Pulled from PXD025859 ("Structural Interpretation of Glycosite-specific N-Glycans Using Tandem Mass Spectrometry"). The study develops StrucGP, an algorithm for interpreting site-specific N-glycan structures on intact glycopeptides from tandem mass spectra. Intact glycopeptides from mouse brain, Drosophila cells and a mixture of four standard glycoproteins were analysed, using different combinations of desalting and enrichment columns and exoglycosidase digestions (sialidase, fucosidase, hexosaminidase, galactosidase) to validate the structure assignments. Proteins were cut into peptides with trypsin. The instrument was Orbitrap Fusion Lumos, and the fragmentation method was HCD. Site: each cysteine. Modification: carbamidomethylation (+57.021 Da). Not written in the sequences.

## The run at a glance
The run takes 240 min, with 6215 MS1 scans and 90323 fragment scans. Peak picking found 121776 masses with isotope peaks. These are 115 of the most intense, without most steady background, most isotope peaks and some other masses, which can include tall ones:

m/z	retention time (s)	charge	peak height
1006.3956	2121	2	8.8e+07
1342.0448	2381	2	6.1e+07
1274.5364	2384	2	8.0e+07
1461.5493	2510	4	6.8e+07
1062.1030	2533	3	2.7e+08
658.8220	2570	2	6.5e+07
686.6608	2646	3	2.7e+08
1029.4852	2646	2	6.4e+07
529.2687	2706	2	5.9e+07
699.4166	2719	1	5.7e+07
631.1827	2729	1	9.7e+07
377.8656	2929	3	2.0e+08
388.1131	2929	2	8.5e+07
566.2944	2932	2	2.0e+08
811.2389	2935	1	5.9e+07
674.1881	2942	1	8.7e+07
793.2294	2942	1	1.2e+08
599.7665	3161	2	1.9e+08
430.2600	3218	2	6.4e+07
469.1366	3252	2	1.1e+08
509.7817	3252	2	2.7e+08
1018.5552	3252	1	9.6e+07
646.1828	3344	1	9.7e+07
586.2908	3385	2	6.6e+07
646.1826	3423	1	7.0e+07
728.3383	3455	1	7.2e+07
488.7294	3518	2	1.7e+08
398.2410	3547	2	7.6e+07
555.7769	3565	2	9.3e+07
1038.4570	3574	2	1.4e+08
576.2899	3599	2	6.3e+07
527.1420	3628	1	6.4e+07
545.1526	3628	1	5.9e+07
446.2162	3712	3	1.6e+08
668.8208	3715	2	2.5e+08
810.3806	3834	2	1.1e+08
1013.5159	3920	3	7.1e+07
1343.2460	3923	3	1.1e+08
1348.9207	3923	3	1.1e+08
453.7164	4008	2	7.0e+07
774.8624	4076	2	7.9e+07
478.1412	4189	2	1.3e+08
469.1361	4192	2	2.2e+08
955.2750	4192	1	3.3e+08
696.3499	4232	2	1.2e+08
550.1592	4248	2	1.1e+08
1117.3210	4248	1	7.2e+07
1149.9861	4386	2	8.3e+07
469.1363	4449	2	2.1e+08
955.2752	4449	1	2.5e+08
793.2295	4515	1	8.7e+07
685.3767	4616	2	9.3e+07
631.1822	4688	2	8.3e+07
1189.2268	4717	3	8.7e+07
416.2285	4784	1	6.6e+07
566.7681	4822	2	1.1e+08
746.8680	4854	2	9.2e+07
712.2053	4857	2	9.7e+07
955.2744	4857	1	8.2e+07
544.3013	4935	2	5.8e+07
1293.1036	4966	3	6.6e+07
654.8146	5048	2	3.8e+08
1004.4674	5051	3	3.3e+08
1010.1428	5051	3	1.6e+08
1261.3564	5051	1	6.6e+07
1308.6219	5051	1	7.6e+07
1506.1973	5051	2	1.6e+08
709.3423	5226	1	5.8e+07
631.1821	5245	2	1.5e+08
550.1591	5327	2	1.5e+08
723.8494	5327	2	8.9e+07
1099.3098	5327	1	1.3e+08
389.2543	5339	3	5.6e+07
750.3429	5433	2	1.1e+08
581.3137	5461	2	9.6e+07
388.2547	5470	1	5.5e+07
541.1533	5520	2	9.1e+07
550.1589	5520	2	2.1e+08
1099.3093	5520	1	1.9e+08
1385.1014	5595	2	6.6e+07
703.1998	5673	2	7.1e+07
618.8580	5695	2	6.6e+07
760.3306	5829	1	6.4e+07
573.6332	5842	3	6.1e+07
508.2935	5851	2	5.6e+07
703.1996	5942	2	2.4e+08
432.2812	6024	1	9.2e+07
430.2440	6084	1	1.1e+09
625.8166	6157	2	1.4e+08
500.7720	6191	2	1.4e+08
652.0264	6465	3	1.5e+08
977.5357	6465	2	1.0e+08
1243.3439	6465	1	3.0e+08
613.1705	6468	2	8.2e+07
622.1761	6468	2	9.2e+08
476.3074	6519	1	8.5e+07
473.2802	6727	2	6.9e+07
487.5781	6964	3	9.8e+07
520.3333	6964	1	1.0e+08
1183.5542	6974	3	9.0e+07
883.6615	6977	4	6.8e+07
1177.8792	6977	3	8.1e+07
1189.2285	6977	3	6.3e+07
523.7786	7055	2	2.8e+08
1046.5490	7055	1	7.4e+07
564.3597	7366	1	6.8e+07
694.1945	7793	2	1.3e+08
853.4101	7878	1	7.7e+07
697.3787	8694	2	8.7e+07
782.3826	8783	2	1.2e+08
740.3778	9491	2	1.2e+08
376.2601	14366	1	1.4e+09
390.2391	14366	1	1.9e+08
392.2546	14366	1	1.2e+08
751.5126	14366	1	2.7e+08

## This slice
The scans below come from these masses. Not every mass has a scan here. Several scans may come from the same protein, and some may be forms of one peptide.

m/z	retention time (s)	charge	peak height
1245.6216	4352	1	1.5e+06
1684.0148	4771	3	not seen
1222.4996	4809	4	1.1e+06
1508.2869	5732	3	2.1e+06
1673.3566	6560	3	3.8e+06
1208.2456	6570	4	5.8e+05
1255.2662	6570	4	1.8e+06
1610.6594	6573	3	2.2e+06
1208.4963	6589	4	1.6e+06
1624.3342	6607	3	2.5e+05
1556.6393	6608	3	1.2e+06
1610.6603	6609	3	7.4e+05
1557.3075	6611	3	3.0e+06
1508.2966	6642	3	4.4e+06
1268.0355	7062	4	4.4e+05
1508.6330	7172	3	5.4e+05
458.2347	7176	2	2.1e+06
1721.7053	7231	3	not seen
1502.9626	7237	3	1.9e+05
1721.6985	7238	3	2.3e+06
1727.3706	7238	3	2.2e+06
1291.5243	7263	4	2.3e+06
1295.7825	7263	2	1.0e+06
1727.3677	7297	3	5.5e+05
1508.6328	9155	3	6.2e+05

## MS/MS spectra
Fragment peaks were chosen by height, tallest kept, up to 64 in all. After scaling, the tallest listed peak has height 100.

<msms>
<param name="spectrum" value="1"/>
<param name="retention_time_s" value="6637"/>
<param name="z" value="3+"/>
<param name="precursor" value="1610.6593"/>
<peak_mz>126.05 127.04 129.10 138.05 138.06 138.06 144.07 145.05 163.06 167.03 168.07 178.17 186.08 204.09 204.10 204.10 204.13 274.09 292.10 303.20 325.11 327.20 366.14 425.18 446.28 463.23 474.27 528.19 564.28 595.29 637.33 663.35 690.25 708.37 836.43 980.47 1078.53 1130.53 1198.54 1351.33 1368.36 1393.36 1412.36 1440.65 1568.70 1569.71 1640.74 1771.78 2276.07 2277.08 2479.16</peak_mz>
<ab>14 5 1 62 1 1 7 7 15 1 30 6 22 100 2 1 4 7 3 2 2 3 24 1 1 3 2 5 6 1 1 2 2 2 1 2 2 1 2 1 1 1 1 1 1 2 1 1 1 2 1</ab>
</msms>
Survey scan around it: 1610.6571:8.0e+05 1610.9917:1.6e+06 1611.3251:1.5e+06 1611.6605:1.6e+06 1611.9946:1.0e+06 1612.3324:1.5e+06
Proposed sequence: VINFYAGANQSMNVTCVGK, glycosylated (about 2757 Da of glycan, composition uncertain)
Match confidence: 0.90
Protein: Sodium/potassium-transporting ATPase subunit beta-2 (Atp1b2, P14231)
Peaks accounted for: 204.13: y2 | 303.20: y3 | 463.23: y4 | 564.28: y5 | 663.35: y6 | 327.20: b3 | 474.27: b4 | 637.33: b5 | 708.37: b6 | 836.43: b8 | 1078.53: b10 | 129.10: y1-H2O | 446.28: a4 | 138.05: ox HexNAc fragment | 144.07: ox HexNAc fragment | 168.07: ox HexNAc-2H2O | 186.08: ox HexNAc-H2O | 204.09: ox HexNAc | 274.09: ox NeuAc-H2O | 292.10: ox NeuAc | 366.14: ox HexHexNAc | 528.19: ox Hex2HexNAc | 2276.07: Y1 | 2479.16: Y2 | 425.18: internal-NFY | 2277.08: Y1 M+1

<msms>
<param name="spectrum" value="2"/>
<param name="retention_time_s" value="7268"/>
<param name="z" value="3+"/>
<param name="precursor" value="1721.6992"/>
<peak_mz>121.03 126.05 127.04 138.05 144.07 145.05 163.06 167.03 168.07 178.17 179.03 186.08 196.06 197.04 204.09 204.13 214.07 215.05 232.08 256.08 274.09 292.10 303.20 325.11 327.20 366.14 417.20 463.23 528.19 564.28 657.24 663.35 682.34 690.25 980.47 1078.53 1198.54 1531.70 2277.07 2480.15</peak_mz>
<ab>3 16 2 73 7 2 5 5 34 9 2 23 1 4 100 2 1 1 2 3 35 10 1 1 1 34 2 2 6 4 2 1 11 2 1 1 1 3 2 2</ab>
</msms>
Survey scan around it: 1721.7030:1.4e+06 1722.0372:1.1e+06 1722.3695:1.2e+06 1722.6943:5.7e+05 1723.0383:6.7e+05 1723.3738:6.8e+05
Proposed sequence: none found

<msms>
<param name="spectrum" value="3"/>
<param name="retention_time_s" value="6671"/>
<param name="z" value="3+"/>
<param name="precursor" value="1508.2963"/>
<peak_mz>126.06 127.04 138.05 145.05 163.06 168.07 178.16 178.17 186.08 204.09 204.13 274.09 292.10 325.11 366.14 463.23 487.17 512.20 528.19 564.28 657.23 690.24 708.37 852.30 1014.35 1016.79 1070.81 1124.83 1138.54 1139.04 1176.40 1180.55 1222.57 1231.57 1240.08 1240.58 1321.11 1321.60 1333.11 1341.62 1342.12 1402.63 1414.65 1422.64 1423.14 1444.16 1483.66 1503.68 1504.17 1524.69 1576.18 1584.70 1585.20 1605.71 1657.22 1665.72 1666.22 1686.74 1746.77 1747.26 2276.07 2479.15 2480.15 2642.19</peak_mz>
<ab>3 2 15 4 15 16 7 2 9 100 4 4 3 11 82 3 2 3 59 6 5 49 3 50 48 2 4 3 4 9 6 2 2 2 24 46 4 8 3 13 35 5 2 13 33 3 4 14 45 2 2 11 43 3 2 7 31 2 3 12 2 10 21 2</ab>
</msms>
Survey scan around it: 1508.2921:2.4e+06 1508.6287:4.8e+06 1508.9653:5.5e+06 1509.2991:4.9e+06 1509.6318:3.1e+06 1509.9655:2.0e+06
Proposed sequence: not identified

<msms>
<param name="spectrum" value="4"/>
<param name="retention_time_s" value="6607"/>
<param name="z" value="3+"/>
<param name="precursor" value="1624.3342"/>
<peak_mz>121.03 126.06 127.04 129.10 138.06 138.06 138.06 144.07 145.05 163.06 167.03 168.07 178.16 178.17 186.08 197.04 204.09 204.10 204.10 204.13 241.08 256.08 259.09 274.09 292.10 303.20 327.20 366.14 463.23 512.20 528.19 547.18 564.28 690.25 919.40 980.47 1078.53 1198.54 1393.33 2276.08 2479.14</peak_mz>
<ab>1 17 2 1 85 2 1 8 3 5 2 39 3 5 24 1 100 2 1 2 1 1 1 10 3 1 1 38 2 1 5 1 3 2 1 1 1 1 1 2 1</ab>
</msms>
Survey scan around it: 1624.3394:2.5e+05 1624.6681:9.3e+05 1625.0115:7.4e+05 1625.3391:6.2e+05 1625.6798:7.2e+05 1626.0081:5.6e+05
Proposed sequence: VINFYAGANQSMNVTCVGK with an N-glycan of composition HexNAc7Hex4Fuc1NeuAc2 (+2798.016 Da); the site is not settled
Match confidence: 0.90
Protein: Sodium/potassium-transporting ATPase subunit beta-2 (Atp1b2, P14231)
Peaks accounted for: 204.13: y2 | 303.20: y3 | 463.23: y4 | 564.28: y5 | 327.20: b3 | 1078.53: b10 | 129.10: y1-H2O | 138.06: ox HexNAc fragment | 144.07: ox HexNAc fragment | 168.07: ox HexNAc-2H2O | 186.08: ox HexNAc-H2O | 204.09: ox HexNAc | 274.09: ox NeuAc-H2O | 292.10: ox NeuAc | 366.14: ox HexHexNAc | 512.20: ox HexHexNAcFuc | 528.19: ox Hex2HexNAc | 2276.08: Y1 | 2479.14: Y2

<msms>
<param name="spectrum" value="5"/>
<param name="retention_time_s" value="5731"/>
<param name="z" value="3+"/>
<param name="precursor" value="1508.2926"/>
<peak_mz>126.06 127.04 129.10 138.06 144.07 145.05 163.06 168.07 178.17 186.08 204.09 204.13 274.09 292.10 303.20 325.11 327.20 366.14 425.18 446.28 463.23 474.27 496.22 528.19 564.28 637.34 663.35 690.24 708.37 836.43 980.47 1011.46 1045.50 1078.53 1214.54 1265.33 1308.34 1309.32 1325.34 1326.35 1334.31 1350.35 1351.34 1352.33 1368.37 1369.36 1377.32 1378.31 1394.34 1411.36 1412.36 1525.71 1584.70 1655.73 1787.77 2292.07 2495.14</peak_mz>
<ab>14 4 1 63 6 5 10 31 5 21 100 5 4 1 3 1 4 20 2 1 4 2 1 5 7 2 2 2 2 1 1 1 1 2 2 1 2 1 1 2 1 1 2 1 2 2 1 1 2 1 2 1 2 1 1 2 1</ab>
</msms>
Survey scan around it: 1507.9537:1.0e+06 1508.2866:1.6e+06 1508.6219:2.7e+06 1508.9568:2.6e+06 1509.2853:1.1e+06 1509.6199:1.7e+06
Proposed sequence: VINFYAGANQSM[Oxidation]NVTCVGK carrying about 2434 Da of N-glycan of unsettled composition
Match confidence: 0.90
Protein: Sodium/potassium-transporting ATPase subunit beta-2 (Atp1b2, P14231)
Peaks accounted for: 204.13: y2 | 303.20: y3 | 463.23: y4 | 564.28: y5 | 663.35: y6 | 1011.46: y9 | 327.20: b3 | 474.27: b4 | 637.34: b5 | 708.37: b6 | 836.43: b8 | 1078.53: b10 | 1525.71: b14 | 129.10: y1-H2O | 446.28: a4 | 138.06: ox HexNAc fragment | 144.07: ox HexNAc fragment | 168.07: ox HexNAc-2H2O | 186.08: ox HexNAc-H2O | 204.09: ox HexNAc | 274.09: ox NeuAc-H2O | 292.10: ox NeuAc | 366.14: ox HexHexNAc | 528.19: ox Hex2HexNAc | 2292.07: Y1 | 2495.14: Y2 | 425.18: internal-NFY | 496.22: internal-NFYA

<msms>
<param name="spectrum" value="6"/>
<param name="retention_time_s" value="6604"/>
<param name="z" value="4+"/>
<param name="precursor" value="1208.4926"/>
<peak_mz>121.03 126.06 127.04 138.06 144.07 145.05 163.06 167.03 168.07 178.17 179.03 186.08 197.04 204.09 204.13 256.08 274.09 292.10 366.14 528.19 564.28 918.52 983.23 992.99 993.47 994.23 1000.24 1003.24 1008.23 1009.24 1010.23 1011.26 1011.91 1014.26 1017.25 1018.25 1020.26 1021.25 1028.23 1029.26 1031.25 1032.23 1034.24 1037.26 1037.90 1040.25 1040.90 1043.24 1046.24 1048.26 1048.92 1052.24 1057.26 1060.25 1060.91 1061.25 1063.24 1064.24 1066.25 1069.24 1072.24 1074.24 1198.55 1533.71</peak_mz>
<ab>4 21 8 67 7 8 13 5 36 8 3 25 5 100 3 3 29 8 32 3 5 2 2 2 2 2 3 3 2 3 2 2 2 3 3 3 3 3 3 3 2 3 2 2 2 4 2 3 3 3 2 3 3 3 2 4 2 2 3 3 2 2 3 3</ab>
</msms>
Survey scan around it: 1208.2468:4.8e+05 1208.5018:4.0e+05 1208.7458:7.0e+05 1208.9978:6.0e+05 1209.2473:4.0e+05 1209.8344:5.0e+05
Proposed sequence: no reliable match

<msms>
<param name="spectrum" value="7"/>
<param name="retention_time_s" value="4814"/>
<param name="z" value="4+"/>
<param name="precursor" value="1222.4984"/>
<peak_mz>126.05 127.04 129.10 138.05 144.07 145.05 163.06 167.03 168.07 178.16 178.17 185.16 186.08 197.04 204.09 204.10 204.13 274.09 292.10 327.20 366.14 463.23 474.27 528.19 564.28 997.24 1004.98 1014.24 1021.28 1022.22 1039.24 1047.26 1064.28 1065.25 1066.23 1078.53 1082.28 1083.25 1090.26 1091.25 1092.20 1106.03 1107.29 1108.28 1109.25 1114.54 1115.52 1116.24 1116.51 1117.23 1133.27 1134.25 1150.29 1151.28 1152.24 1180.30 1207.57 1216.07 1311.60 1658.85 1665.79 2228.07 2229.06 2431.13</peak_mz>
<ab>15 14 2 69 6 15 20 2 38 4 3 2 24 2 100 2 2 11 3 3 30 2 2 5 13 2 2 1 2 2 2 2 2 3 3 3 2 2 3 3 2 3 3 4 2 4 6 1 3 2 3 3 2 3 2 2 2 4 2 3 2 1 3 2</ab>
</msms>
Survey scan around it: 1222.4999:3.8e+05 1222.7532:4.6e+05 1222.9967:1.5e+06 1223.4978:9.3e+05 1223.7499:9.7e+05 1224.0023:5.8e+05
Proposed sequence: unassigned

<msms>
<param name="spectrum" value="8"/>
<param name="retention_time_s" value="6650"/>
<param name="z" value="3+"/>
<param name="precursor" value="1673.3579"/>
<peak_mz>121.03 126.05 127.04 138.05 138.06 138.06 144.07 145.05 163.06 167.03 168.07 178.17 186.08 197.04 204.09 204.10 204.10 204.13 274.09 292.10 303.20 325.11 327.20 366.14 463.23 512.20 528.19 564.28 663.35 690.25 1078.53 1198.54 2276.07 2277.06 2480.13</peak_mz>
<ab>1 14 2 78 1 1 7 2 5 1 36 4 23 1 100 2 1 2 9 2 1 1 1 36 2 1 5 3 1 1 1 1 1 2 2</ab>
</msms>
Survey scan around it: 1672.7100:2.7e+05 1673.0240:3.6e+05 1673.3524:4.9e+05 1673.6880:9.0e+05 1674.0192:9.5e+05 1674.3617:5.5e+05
Proposed sequence: unknown

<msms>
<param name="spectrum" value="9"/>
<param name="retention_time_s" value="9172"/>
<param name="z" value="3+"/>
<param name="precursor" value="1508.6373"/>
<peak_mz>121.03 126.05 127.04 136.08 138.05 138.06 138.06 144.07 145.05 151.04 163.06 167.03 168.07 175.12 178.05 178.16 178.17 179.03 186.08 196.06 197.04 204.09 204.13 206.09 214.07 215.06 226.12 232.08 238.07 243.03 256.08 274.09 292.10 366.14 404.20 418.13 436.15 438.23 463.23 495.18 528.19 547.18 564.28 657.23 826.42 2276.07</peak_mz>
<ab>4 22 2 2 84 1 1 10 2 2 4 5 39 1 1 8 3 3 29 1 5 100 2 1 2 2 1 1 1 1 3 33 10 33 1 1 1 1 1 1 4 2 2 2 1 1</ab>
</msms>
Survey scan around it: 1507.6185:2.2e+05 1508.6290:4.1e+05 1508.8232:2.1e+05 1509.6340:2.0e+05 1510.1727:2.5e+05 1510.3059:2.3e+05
Proposed sequence: no confident match

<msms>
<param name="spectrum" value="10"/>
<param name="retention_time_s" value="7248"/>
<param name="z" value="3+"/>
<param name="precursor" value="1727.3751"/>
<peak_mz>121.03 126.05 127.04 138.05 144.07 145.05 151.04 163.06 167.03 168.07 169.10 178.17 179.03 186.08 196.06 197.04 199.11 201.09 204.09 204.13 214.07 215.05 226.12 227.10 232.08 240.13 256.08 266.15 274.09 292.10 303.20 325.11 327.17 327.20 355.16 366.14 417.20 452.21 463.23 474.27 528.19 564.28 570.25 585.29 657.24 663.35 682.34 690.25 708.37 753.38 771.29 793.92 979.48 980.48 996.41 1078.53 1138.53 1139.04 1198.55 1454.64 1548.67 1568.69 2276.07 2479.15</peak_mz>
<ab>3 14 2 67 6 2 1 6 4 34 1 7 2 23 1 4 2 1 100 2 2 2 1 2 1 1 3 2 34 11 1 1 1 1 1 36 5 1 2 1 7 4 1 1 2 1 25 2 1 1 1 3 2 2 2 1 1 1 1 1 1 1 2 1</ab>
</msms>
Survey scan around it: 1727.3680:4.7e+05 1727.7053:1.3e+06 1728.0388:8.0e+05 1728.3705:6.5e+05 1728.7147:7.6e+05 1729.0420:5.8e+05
Proposed sequence: no reliable match

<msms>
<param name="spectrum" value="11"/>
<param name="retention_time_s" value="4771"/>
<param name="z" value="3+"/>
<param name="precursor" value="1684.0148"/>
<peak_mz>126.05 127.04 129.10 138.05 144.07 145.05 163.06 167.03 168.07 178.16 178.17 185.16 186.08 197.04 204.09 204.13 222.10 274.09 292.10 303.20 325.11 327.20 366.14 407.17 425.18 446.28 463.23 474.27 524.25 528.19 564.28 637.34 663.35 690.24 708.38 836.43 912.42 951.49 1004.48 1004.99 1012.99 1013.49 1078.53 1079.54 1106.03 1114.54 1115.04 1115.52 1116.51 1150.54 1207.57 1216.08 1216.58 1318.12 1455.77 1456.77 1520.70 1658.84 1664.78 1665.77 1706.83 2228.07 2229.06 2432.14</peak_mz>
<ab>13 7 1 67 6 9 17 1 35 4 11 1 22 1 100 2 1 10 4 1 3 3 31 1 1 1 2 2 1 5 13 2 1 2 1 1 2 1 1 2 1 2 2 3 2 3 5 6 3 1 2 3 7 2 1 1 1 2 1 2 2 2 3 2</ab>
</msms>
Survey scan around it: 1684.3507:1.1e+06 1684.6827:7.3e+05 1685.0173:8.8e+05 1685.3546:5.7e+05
Proposed sequence: VINFYAGANQSMNVTCVGKR plus an N-glycan near 2820 Da; its composition is open, taking the precursor as the M+1 isotope peak
Match confidence: 0.90
Protein: Sodium/potassium-transporting ATPase subunit beta-2 (Atp1b2, P14231)
Peaks accounted for: 327.20: b3 | 474.27: b4 | 637.34: b5 | 708.38: b6 | 836.43: b8 | 1078.53: b10 | 185.16: a2 | 446.28: a4 | 138.05: ox HexNAc fragment | 144.07: ox HexNAc fragment | 168.07: ox HexNAc-2H2O | 186.08: ox HexNAc-H2O | 204.09: ox HexNAc | 274.09: ox NeuAc-H2O | 292.10: ox NeuAc | 366.14: ox HexHexNAc | 528.19: ox Hex2HexNAc | 1115.04: Y0(2+) | 1216.58: Y1(2+) | 1318.12: Y2(2+) | 2432.14: Y1 | 425.18: internal-NFY | 1079.54: b10 M+1

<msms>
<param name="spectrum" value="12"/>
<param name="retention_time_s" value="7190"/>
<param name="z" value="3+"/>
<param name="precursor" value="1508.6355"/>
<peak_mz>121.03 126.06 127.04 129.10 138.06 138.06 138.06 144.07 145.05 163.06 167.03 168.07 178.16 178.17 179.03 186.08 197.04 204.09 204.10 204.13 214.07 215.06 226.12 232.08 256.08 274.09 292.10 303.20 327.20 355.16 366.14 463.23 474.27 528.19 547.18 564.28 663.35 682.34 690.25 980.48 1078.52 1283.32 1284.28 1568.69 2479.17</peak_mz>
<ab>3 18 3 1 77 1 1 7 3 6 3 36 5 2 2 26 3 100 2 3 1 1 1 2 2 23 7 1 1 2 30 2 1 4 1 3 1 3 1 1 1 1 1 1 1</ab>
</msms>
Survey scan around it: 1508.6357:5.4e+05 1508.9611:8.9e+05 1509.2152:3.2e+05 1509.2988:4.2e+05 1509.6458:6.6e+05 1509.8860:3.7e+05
Proposed sequence: no peptide assigned

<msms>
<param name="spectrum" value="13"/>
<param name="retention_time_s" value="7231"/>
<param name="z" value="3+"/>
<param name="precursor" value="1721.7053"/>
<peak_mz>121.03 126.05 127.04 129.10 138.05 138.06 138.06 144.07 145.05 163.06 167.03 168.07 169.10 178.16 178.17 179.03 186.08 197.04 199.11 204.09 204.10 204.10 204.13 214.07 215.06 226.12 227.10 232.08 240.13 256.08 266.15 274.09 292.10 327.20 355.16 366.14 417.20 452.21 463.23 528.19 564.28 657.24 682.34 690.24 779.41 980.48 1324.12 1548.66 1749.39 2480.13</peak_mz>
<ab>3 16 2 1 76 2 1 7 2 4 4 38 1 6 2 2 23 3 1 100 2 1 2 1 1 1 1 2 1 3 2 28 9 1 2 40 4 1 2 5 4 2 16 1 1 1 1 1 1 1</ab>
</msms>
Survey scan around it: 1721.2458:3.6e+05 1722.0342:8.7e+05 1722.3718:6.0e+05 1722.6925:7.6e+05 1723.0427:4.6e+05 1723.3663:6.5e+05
Proposed sequence: no reliable match

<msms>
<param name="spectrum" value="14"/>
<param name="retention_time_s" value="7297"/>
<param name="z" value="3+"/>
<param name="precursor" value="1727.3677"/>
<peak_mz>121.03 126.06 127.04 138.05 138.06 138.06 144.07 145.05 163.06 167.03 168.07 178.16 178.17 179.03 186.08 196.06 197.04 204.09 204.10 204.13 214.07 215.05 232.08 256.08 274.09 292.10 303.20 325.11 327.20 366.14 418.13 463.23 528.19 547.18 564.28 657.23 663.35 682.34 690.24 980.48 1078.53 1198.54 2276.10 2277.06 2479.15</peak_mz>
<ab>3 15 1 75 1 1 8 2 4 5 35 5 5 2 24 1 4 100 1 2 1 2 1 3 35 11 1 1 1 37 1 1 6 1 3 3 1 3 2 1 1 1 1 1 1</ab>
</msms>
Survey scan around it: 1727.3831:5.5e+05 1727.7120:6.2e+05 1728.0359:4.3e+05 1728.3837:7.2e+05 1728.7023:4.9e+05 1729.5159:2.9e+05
Proposed sequence: not identified

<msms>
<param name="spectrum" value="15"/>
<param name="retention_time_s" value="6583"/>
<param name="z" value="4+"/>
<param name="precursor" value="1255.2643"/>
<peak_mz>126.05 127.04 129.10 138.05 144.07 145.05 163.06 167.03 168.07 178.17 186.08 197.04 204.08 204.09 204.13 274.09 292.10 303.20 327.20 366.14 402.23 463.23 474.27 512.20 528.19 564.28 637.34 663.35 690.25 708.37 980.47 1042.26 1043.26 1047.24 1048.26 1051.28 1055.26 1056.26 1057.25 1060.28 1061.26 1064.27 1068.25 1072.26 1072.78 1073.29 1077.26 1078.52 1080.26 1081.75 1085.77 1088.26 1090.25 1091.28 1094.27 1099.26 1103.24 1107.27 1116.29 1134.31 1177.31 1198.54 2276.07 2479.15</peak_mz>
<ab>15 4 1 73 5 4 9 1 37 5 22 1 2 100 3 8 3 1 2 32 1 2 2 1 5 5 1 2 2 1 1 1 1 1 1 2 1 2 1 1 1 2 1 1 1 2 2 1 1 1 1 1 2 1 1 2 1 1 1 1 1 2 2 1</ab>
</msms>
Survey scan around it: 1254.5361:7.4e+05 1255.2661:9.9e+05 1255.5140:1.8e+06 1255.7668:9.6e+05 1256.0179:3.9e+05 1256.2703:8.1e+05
Proposed sequence: VINFYAGANQSMNVTCVGK plus an N-glycan near 2944 Da; its composition is open, taking the precursor as the M+1 isotope peak
Match confidence: 0.90
Protein: Sodium/potassium-transporting ATPase subunit beta-2 (Atp1b2, P14231)
Peaks accounted for: 204.13: y2 | 303.20: y3 | 463.23: y4 | 564.28: y5 | 663.35: y6 | 327.20: b3 | 474.27: b4 | 637.34: b5 | 708.37: b6 | 129.10: y1-H2O | 138.05: ox HexNAc fragment | 144.07: ox HexNAc fragment | 168.07: ox HexNAc-2H2O | 186.08: ox HexNAc-H2O | 204.09: ox HexNAc | 274.09: ox NeuAc-H2O | 292.10: ox NeuAc | 366.14: ox HexHexNAc | 512.20: ox HexHexNAcFuc | 528.19: ox Hex2HexNAc | 2276.07: Y1 | 2479.15: Y2

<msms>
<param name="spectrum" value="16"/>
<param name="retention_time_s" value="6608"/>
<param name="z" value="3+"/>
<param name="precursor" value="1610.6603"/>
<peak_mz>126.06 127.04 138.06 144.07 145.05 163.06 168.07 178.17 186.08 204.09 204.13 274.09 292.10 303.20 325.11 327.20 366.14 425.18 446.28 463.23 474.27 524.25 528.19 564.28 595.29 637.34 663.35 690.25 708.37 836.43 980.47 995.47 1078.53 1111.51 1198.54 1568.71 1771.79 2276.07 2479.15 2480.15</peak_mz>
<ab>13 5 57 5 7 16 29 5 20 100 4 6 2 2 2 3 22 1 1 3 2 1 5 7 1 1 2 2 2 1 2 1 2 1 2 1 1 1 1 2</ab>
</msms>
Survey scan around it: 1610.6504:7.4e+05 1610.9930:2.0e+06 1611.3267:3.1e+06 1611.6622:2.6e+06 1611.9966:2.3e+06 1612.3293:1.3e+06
Proposed sequence: VINFYAGANQSMNVTCVGK, glycosylated (about 2757 Da of glycan, composition uncertain)
Match confidence: 0.90
Protein: Sodium/potassium-transporting ATPase subunit beta-2 (Atp1b2, P14231)
Peaks accounted for: 204.13: y2 | 303.20: y3 | 463.23: y4 | 564.28: y5 | 663.35: y6 | 995.47: y9 | 327.20: b3 | 474.27: b4 | 637.34: b5 | 708.37: b6 | 836.43: b8 | 1078.53: b10 | 446.28: a4 | 138.06: ox HexNAc fragment | 144.07: ox HexNAc fragment | 168.07: ox HexNAc-2H2O | 186.08: ox HexNAc-H2O | 204.09: ox HexNAc | 274.09: ox NeuAc-H2O | 292.10: ox NeuAc | 366.14: ox HexHexNAc | 528.19: ox Hex2HexNAc | 2276.07: Y1 | 2479.15: Y2 | 425.18: internal-NFY | 2480.15: Y2 M+1

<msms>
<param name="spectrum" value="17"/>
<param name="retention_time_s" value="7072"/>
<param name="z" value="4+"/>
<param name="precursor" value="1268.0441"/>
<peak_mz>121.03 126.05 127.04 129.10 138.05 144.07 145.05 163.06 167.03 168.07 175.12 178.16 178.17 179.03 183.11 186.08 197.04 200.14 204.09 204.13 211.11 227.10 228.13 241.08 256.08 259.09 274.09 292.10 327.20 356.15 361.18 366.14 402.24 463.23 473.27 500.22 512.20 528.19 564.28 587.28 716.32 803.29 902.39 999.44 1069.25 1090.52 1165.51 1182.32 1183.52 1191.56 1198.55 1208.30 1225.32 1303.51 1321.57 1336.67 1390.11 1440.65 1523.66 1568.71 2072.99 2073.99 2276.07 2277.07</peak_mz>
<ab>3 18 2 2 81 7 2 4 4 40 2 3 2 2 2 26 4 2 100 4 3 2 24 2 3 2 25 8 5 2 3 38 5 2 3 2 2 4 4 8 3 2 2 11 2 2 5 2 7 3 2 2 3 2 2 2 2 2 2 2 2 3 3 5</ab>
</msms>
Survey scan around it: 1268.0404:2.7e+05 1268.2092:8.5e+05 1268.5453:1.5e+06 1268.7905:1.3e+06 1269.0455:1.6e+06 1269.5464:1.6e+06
Proposed sequence: VINFYAGANQSMNVTCVGK, glycosylated (about 2994 Da of glycan, composition uncertain), taking the precursor as the M+2 isotope peak
Match confidence: 0.90
Protein: Sodium/potassium-transporting ATPase subunit beta-2 (Atp1b2, P14231)
Peaks accounted for: 204.13: y2 | 463.23: y4 | 564.28: y5 | 327.20: b3 | 129.10: y1-H2O | 138.05: ox HexNAc fragment | 144.07: ox HexNAc fragment | 168.07: ox HexNAc-2H2O | 186.08: ox HexNAc-H2O | 204.09: ox HexNAc | 366.14: ox HexHexNAc | 512.20: ox HexHexNAcFuc | 528.19: ox Hex2HexNAc | 2072.99: Y0 | 2276.07: Y1 | 200.14: internal-IN-CO | 228.13: internal-IN | 2073.99: Y0 M+1 | 2277.07: Y1 M+1

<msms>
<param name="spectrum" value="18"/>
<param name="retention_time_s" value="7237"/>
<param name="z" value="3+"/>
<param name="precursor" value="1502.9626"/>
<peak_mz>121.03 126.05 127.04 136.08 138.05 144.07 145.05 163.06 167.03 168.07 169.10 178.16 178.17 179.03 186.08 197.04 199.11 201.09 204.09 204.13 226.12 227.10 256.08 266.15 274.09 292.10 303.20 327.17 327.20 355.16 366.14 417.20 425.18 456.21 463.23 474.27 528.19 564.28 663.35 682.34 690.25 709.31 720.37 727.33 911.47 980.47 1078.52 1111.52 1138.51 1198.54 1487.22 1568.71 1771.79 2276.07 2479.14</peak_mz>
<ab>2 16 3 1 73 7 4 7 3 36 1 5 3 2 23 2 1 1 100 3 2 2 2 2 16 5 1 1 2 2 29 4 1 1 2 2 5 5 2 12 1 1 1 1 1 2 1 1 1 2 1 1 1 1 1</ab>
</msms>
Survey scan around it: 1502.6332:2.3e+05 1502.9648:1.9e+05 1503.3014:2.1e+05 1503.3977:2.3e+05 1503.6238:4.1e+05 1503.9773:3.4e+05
Proposed sequence: VINFYAGANQSMNVTCVGK with an N-glycan of about 2434 Da, composition not settled
Match confidence: 0.90
Protein: Sodium/potassium-transporting ATPase subunit beta-2 (Atp1b2, P14231)
Peaks accounted for: 204.13: y2 | 303.20: y3 | 463.23: y4 | 564.28: y5 | 663.35: y6 | 327.20: b3 | 474.27: b4 | 1078.52: b10 | 138.05: ox HexNAc fragment | 144.07: ox HexNAc fragment | 168.07: ox HexNAc-2H2O | 186.08: ox HexNAc-H2O | 204.09: ox HexNAc | 274.09: ox NeuAc-H2O | 292.10: ox NeuAc | 366.14: ox HexHexNAc | 528.19: ox Hex2HexNAc | 2276.07: Y1 | 2479.14: Y2 | 425.18: internal-NFY | 136.08: imm. Y

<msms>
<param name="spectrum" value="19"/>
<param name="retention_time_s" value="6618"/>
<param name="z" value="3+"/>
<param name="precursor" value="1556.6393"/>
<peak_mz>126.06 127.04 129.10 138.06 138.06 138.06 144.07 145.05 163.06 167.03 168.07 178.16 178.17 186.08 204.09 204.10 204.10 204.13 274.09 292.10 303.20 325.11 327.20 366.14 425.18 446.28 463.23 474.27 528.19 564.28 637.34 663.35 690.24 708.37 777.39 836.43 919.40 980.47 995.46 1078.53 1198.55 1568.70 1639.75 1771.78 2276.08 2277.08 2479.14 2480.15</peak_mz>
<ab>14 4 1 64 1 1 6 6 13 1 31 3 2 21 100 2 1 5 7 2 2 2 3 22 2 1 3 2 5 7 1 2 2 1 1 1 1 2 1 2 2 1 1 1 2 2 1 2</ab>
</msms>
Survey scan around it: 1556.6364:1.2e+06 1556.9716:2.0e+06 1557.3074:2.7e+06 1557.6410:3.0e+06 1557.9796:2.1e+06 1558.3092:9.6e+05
Proposed sequence: VINFYAGANQSMNVTCVGK with an N-glycan of about 2595 Da, composition not settled
Match confidence: 0.90
Protein: Sodium/potassium-transporting ATPase subunit beta-2 (Atp1b2, P14231)
Peaks accounted for: 204.13: y2 | 303.20: y3 | 463.23: y4 | 564.28: y5 | 663.35: y6 | 777.39: y7 | 995.46: y9 | 327.20: b3 | 474.27: b4 | 637.34: b5 | 708.37: b6 | 836.43: b8 | 1078.53: b10 | 129.10: y1-H2O | 446.28: a4 | 138.06: ox HexNAc fragment | 144.07: ox HexNAc fragment | 168.07: ox HexNAc-2H2O | 186.08: ox HexNAc-H2O | 204.09: ox HexNAc | 274.09: ox NeuAc-H2O | 292.10: ox NeuAc | 366.14: ox HexHexNAc | 528.19: ox Hex2HexNAc | 2276.08: Y1 | 2479.14: Y2 | 425.18: internal-NFY | 2277.08: Y1 M+1 | 2480.15: Y2 M+1

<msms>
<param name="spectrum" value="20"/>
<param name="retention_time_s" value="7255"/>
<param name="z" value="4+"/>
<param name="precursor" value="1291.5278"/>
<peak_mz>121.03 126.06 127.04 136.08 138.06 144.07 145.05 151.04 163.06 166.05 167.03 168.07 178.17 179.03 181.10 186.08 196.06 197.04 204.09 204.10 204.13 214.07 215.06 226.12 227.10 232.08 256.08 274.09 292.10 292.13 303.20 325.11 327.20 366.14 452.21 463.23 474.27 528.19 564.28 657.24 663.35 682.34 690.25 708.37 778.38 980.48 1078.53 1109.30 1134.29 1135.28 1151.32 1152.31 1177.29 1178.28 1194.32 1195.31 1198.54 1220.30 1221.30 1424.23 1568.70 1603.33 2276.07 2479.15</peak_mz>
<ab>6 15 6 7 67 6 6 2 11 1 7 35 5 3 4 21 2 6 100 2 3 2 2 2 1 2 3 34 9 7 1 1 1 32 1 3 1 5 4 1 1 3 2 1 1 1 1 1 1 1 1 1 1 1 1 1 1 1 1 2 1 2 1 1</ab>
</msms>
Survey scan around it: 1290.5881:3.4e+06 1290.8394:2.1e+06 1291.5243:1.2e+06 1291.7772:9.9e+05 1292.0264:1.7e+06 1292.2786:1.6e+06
Proposed sequence: VINFYAGANQSMNVTCVGK, glycosylated (about 3090 Da of glycan, composition uncertain)
Match confidence: 0.90
Protein: Sodium/potassium-transporting ATPase subunit beta-2 (Atp1b2, P14231)
Peaks accounted for: 204.13: y2 | 303.20: y3 | 463.23: y4 | 564.28: y5 | 663.35: y6 | 327.20: b3 | 474.27: b4 | 708.37: b6 | 1078.53: b10 | 138.06: ox HexNAc fragment | 144.07: ox HexNAc fragment | 168.07: ox HexNAc-2H2O | 186.08: ox HexNAc-H2O | 204.09: ox HexNAc | 274.09: ox NeuAc-H2O | 292.10: ox NeuAc | 366.14: ox HexHexNAc | 528.19: ox Hex2HexNAc | 657.24: ox HexHexNAcNeuAc | 2276.07: Y1 | 2479.15: Y2 | 292.13: internal-YAG | 136.08: imm. Y

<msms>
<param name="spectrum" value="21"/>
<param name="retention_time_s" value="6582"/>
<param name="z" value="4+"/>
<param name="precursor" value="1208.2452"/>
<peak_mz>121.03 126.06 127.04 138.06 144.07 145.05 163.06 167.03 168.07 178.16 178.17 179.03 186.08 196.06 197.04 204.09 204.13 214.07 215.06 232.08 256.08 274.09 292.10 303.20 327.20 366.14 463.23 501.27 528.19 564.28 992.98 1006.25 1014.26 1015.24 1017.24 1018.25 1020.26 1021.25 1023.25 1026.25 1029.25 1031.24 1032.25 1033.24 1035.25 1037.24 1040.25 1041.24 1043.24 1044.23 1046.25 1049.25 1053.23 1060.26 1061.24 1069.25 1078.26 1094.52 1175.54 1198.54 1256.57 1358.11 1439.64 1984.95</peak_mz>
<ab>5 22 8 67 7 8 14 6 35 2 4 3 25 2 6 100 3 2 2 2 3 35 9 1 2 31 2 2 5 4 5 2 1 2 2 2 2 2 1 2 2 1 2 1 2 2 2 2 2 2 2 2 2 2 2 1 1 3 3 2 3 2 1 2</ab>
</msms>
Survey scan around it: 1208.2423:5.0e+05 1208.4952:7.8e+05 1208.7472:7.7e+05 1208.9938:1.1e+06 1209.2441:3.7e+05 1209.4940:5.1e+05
Proposed sequence: not identified

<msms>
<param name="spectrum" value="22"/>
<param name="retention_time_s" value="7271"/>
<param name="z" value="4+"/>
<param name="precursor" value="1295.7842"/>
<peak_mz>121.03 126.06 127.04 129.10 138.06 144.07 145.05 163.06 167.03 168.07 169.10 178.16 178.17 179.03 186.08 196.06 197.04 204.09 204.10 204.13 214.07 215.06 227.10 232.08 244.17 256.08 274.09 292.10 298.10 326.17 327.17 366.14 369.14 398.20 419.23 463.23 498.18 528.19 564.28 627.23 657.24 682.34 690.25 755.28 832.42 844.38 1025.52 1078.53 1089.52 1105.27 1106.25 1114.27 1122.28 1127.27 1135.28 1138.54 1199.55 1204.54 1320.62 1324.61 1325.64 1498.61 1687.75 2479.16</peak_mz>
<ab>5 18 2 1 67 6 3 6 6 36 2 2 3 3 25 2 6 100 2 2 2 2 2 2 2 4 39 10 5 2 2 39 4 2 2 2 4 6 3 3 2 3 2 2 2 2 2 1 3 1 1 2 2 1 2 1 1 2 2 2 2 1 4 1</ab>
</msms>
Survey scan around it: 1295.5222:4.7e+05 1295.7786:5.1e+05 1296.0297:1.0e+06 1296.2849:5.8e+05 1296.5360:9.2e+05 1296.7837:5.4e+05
Proposed sequence: unidentified

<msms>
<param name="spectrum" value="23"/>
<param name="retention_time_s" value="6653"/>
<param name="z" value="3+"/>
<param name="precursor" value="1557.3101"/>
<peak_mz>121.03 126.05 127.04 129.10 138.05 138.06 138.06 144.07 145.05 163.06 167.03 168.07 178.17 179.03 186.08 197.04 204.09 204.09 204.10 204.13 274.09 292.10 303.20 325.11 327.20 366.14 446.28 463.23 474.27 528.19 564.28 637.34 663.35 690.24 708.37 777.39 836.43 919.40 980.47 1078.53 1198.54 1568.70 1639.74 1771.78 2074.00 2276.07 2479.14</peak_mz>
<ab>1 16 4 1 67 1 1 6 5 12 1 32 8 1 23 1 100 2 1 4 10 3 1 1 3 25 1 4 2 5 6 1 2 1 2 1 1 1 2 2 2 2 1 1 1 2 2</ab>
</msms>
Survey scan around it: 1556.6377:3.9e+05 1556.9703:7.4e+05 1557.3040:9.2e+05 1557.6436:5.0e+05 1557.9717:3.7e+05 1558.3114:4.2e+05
Proposed sequence: VINFYAGANQSMNVTCVGK, glycosylated (about 2596 Da of glycan, composition uncertain), taking the precursor as the M+1 isotope peak
Match confidence: 0.90
Protein: Sodium/potassium-transporting ATPase subunit beta-2 (Atp1b2, P14231)
Peaks accounted for: 204.13: y2 | 303.20: y3 | 463.23: y4 | 564.28: y5 | 663.35: y6 | 777.39: y7 | 327.20: b3 | 474.27: b4 | 637.34: b5 | 708.37: b6 | 836.43: b8 | 1078.53: b10 | 129.10: y1-H2O | 446.28: a4 | 138.05: ox HexNAc fragment | 144.07: ox HexNAc fragment | 168.07: ox HexNAc-2H2O | 186.08: ox HexNAc-H2O | 204.09: ox HexNAc | 274.09: ox NeuAc-H2O | 292.10: ox NeuAc | 366.14: ox HexHexNAc | 528.19: ox Hex2HexNAc | 2276.07: Y1 | 2479.14: Y2

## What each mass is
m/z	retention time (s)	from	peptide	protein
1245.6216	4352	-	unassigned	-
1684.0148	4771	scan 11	VINFYAGANQSMNVTCVGKR plus an N-glycan near 2820 Da; its composition is open, taking the precursor as the M+1 isotope peak	Atp1b2
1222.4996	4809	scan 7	unassigned	-
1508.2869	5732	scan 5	VINFYAGANQSM[Oxidation]NVTCVGK with an N-glycan of about 2434 Da, composition not settled	Atp1b2
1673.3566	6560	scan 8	unassigned	-
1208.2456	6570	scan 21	unassigned	-
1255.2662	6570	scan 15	VINFYAGANQSMNVTCVGK plus an N-glycan near 2944 Da; its composition is open, taking the precursor as the M+1 isotope peak	Atp1b2
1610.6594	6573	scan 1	VINFYAGANQSMNVTCVGK with an N-glycan of about 2757 Da, composition not settled	Atp1b2
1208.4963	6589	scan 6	unassigned	-
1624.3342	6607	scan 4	VINFYAGANQSMNVTCVGK and an N-glycan of composition HexNAc7Hex4Fuc1NeuAc2 (+2798.016 Da), position not fixed by the fragments	Atp1b2
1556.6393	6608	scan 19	VINFYAGANQSMNVTCVGK carrying about 2595 Da of N-glycan of unsettled composition	Atp1b2
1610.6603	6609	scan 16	VINFYAGANQSMNVTCVGK plus an N-glycan near 2757 Da; its composition is open	Atp1b2
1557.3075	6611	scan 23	VINFYAGANQSMNVTCVGK plus an N-glycan near 2596 Da; its composition is open, taking the precursor as the M+1 isotope peak	Atp1b2
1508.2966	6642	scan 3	unassigned	-
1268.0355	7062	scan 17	VINFYAGANQSMNVTCVGK with an N-glycan of about 2994 Da, composition not settled, taking the precursor as the M+2 isotope peak	Atp1b2
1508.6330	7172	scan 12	unassigned	-
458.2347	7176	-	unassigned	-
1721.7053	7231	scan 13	unassigned	-
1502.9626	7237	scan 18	VINFYAGANQSMNVTCVGK carrying about 2434 Da of N-glycan of unsettled composition	Atp1b2
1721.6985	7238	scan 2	unassigned	-
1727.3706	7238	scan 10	unassigned	-
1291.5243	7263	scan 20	VINFYAGANQSMNVTCVGK with an N-glycan of about 3090 Da, composition not settled	Atp1b2
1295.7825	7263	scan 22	unassigned	-
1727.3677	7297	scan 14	unassigned	-
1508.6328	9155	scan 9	unassigned	-

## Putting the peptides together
- Scans 1, 4, 5, 11, 15, 16, 17, 18, 19, 20 and 23: 2 peptides of Sodium/potassium-transporting ATPase subunit beta-2 (Atp1b2, P14231). These scans cover residues 185-204 of its 290 residues.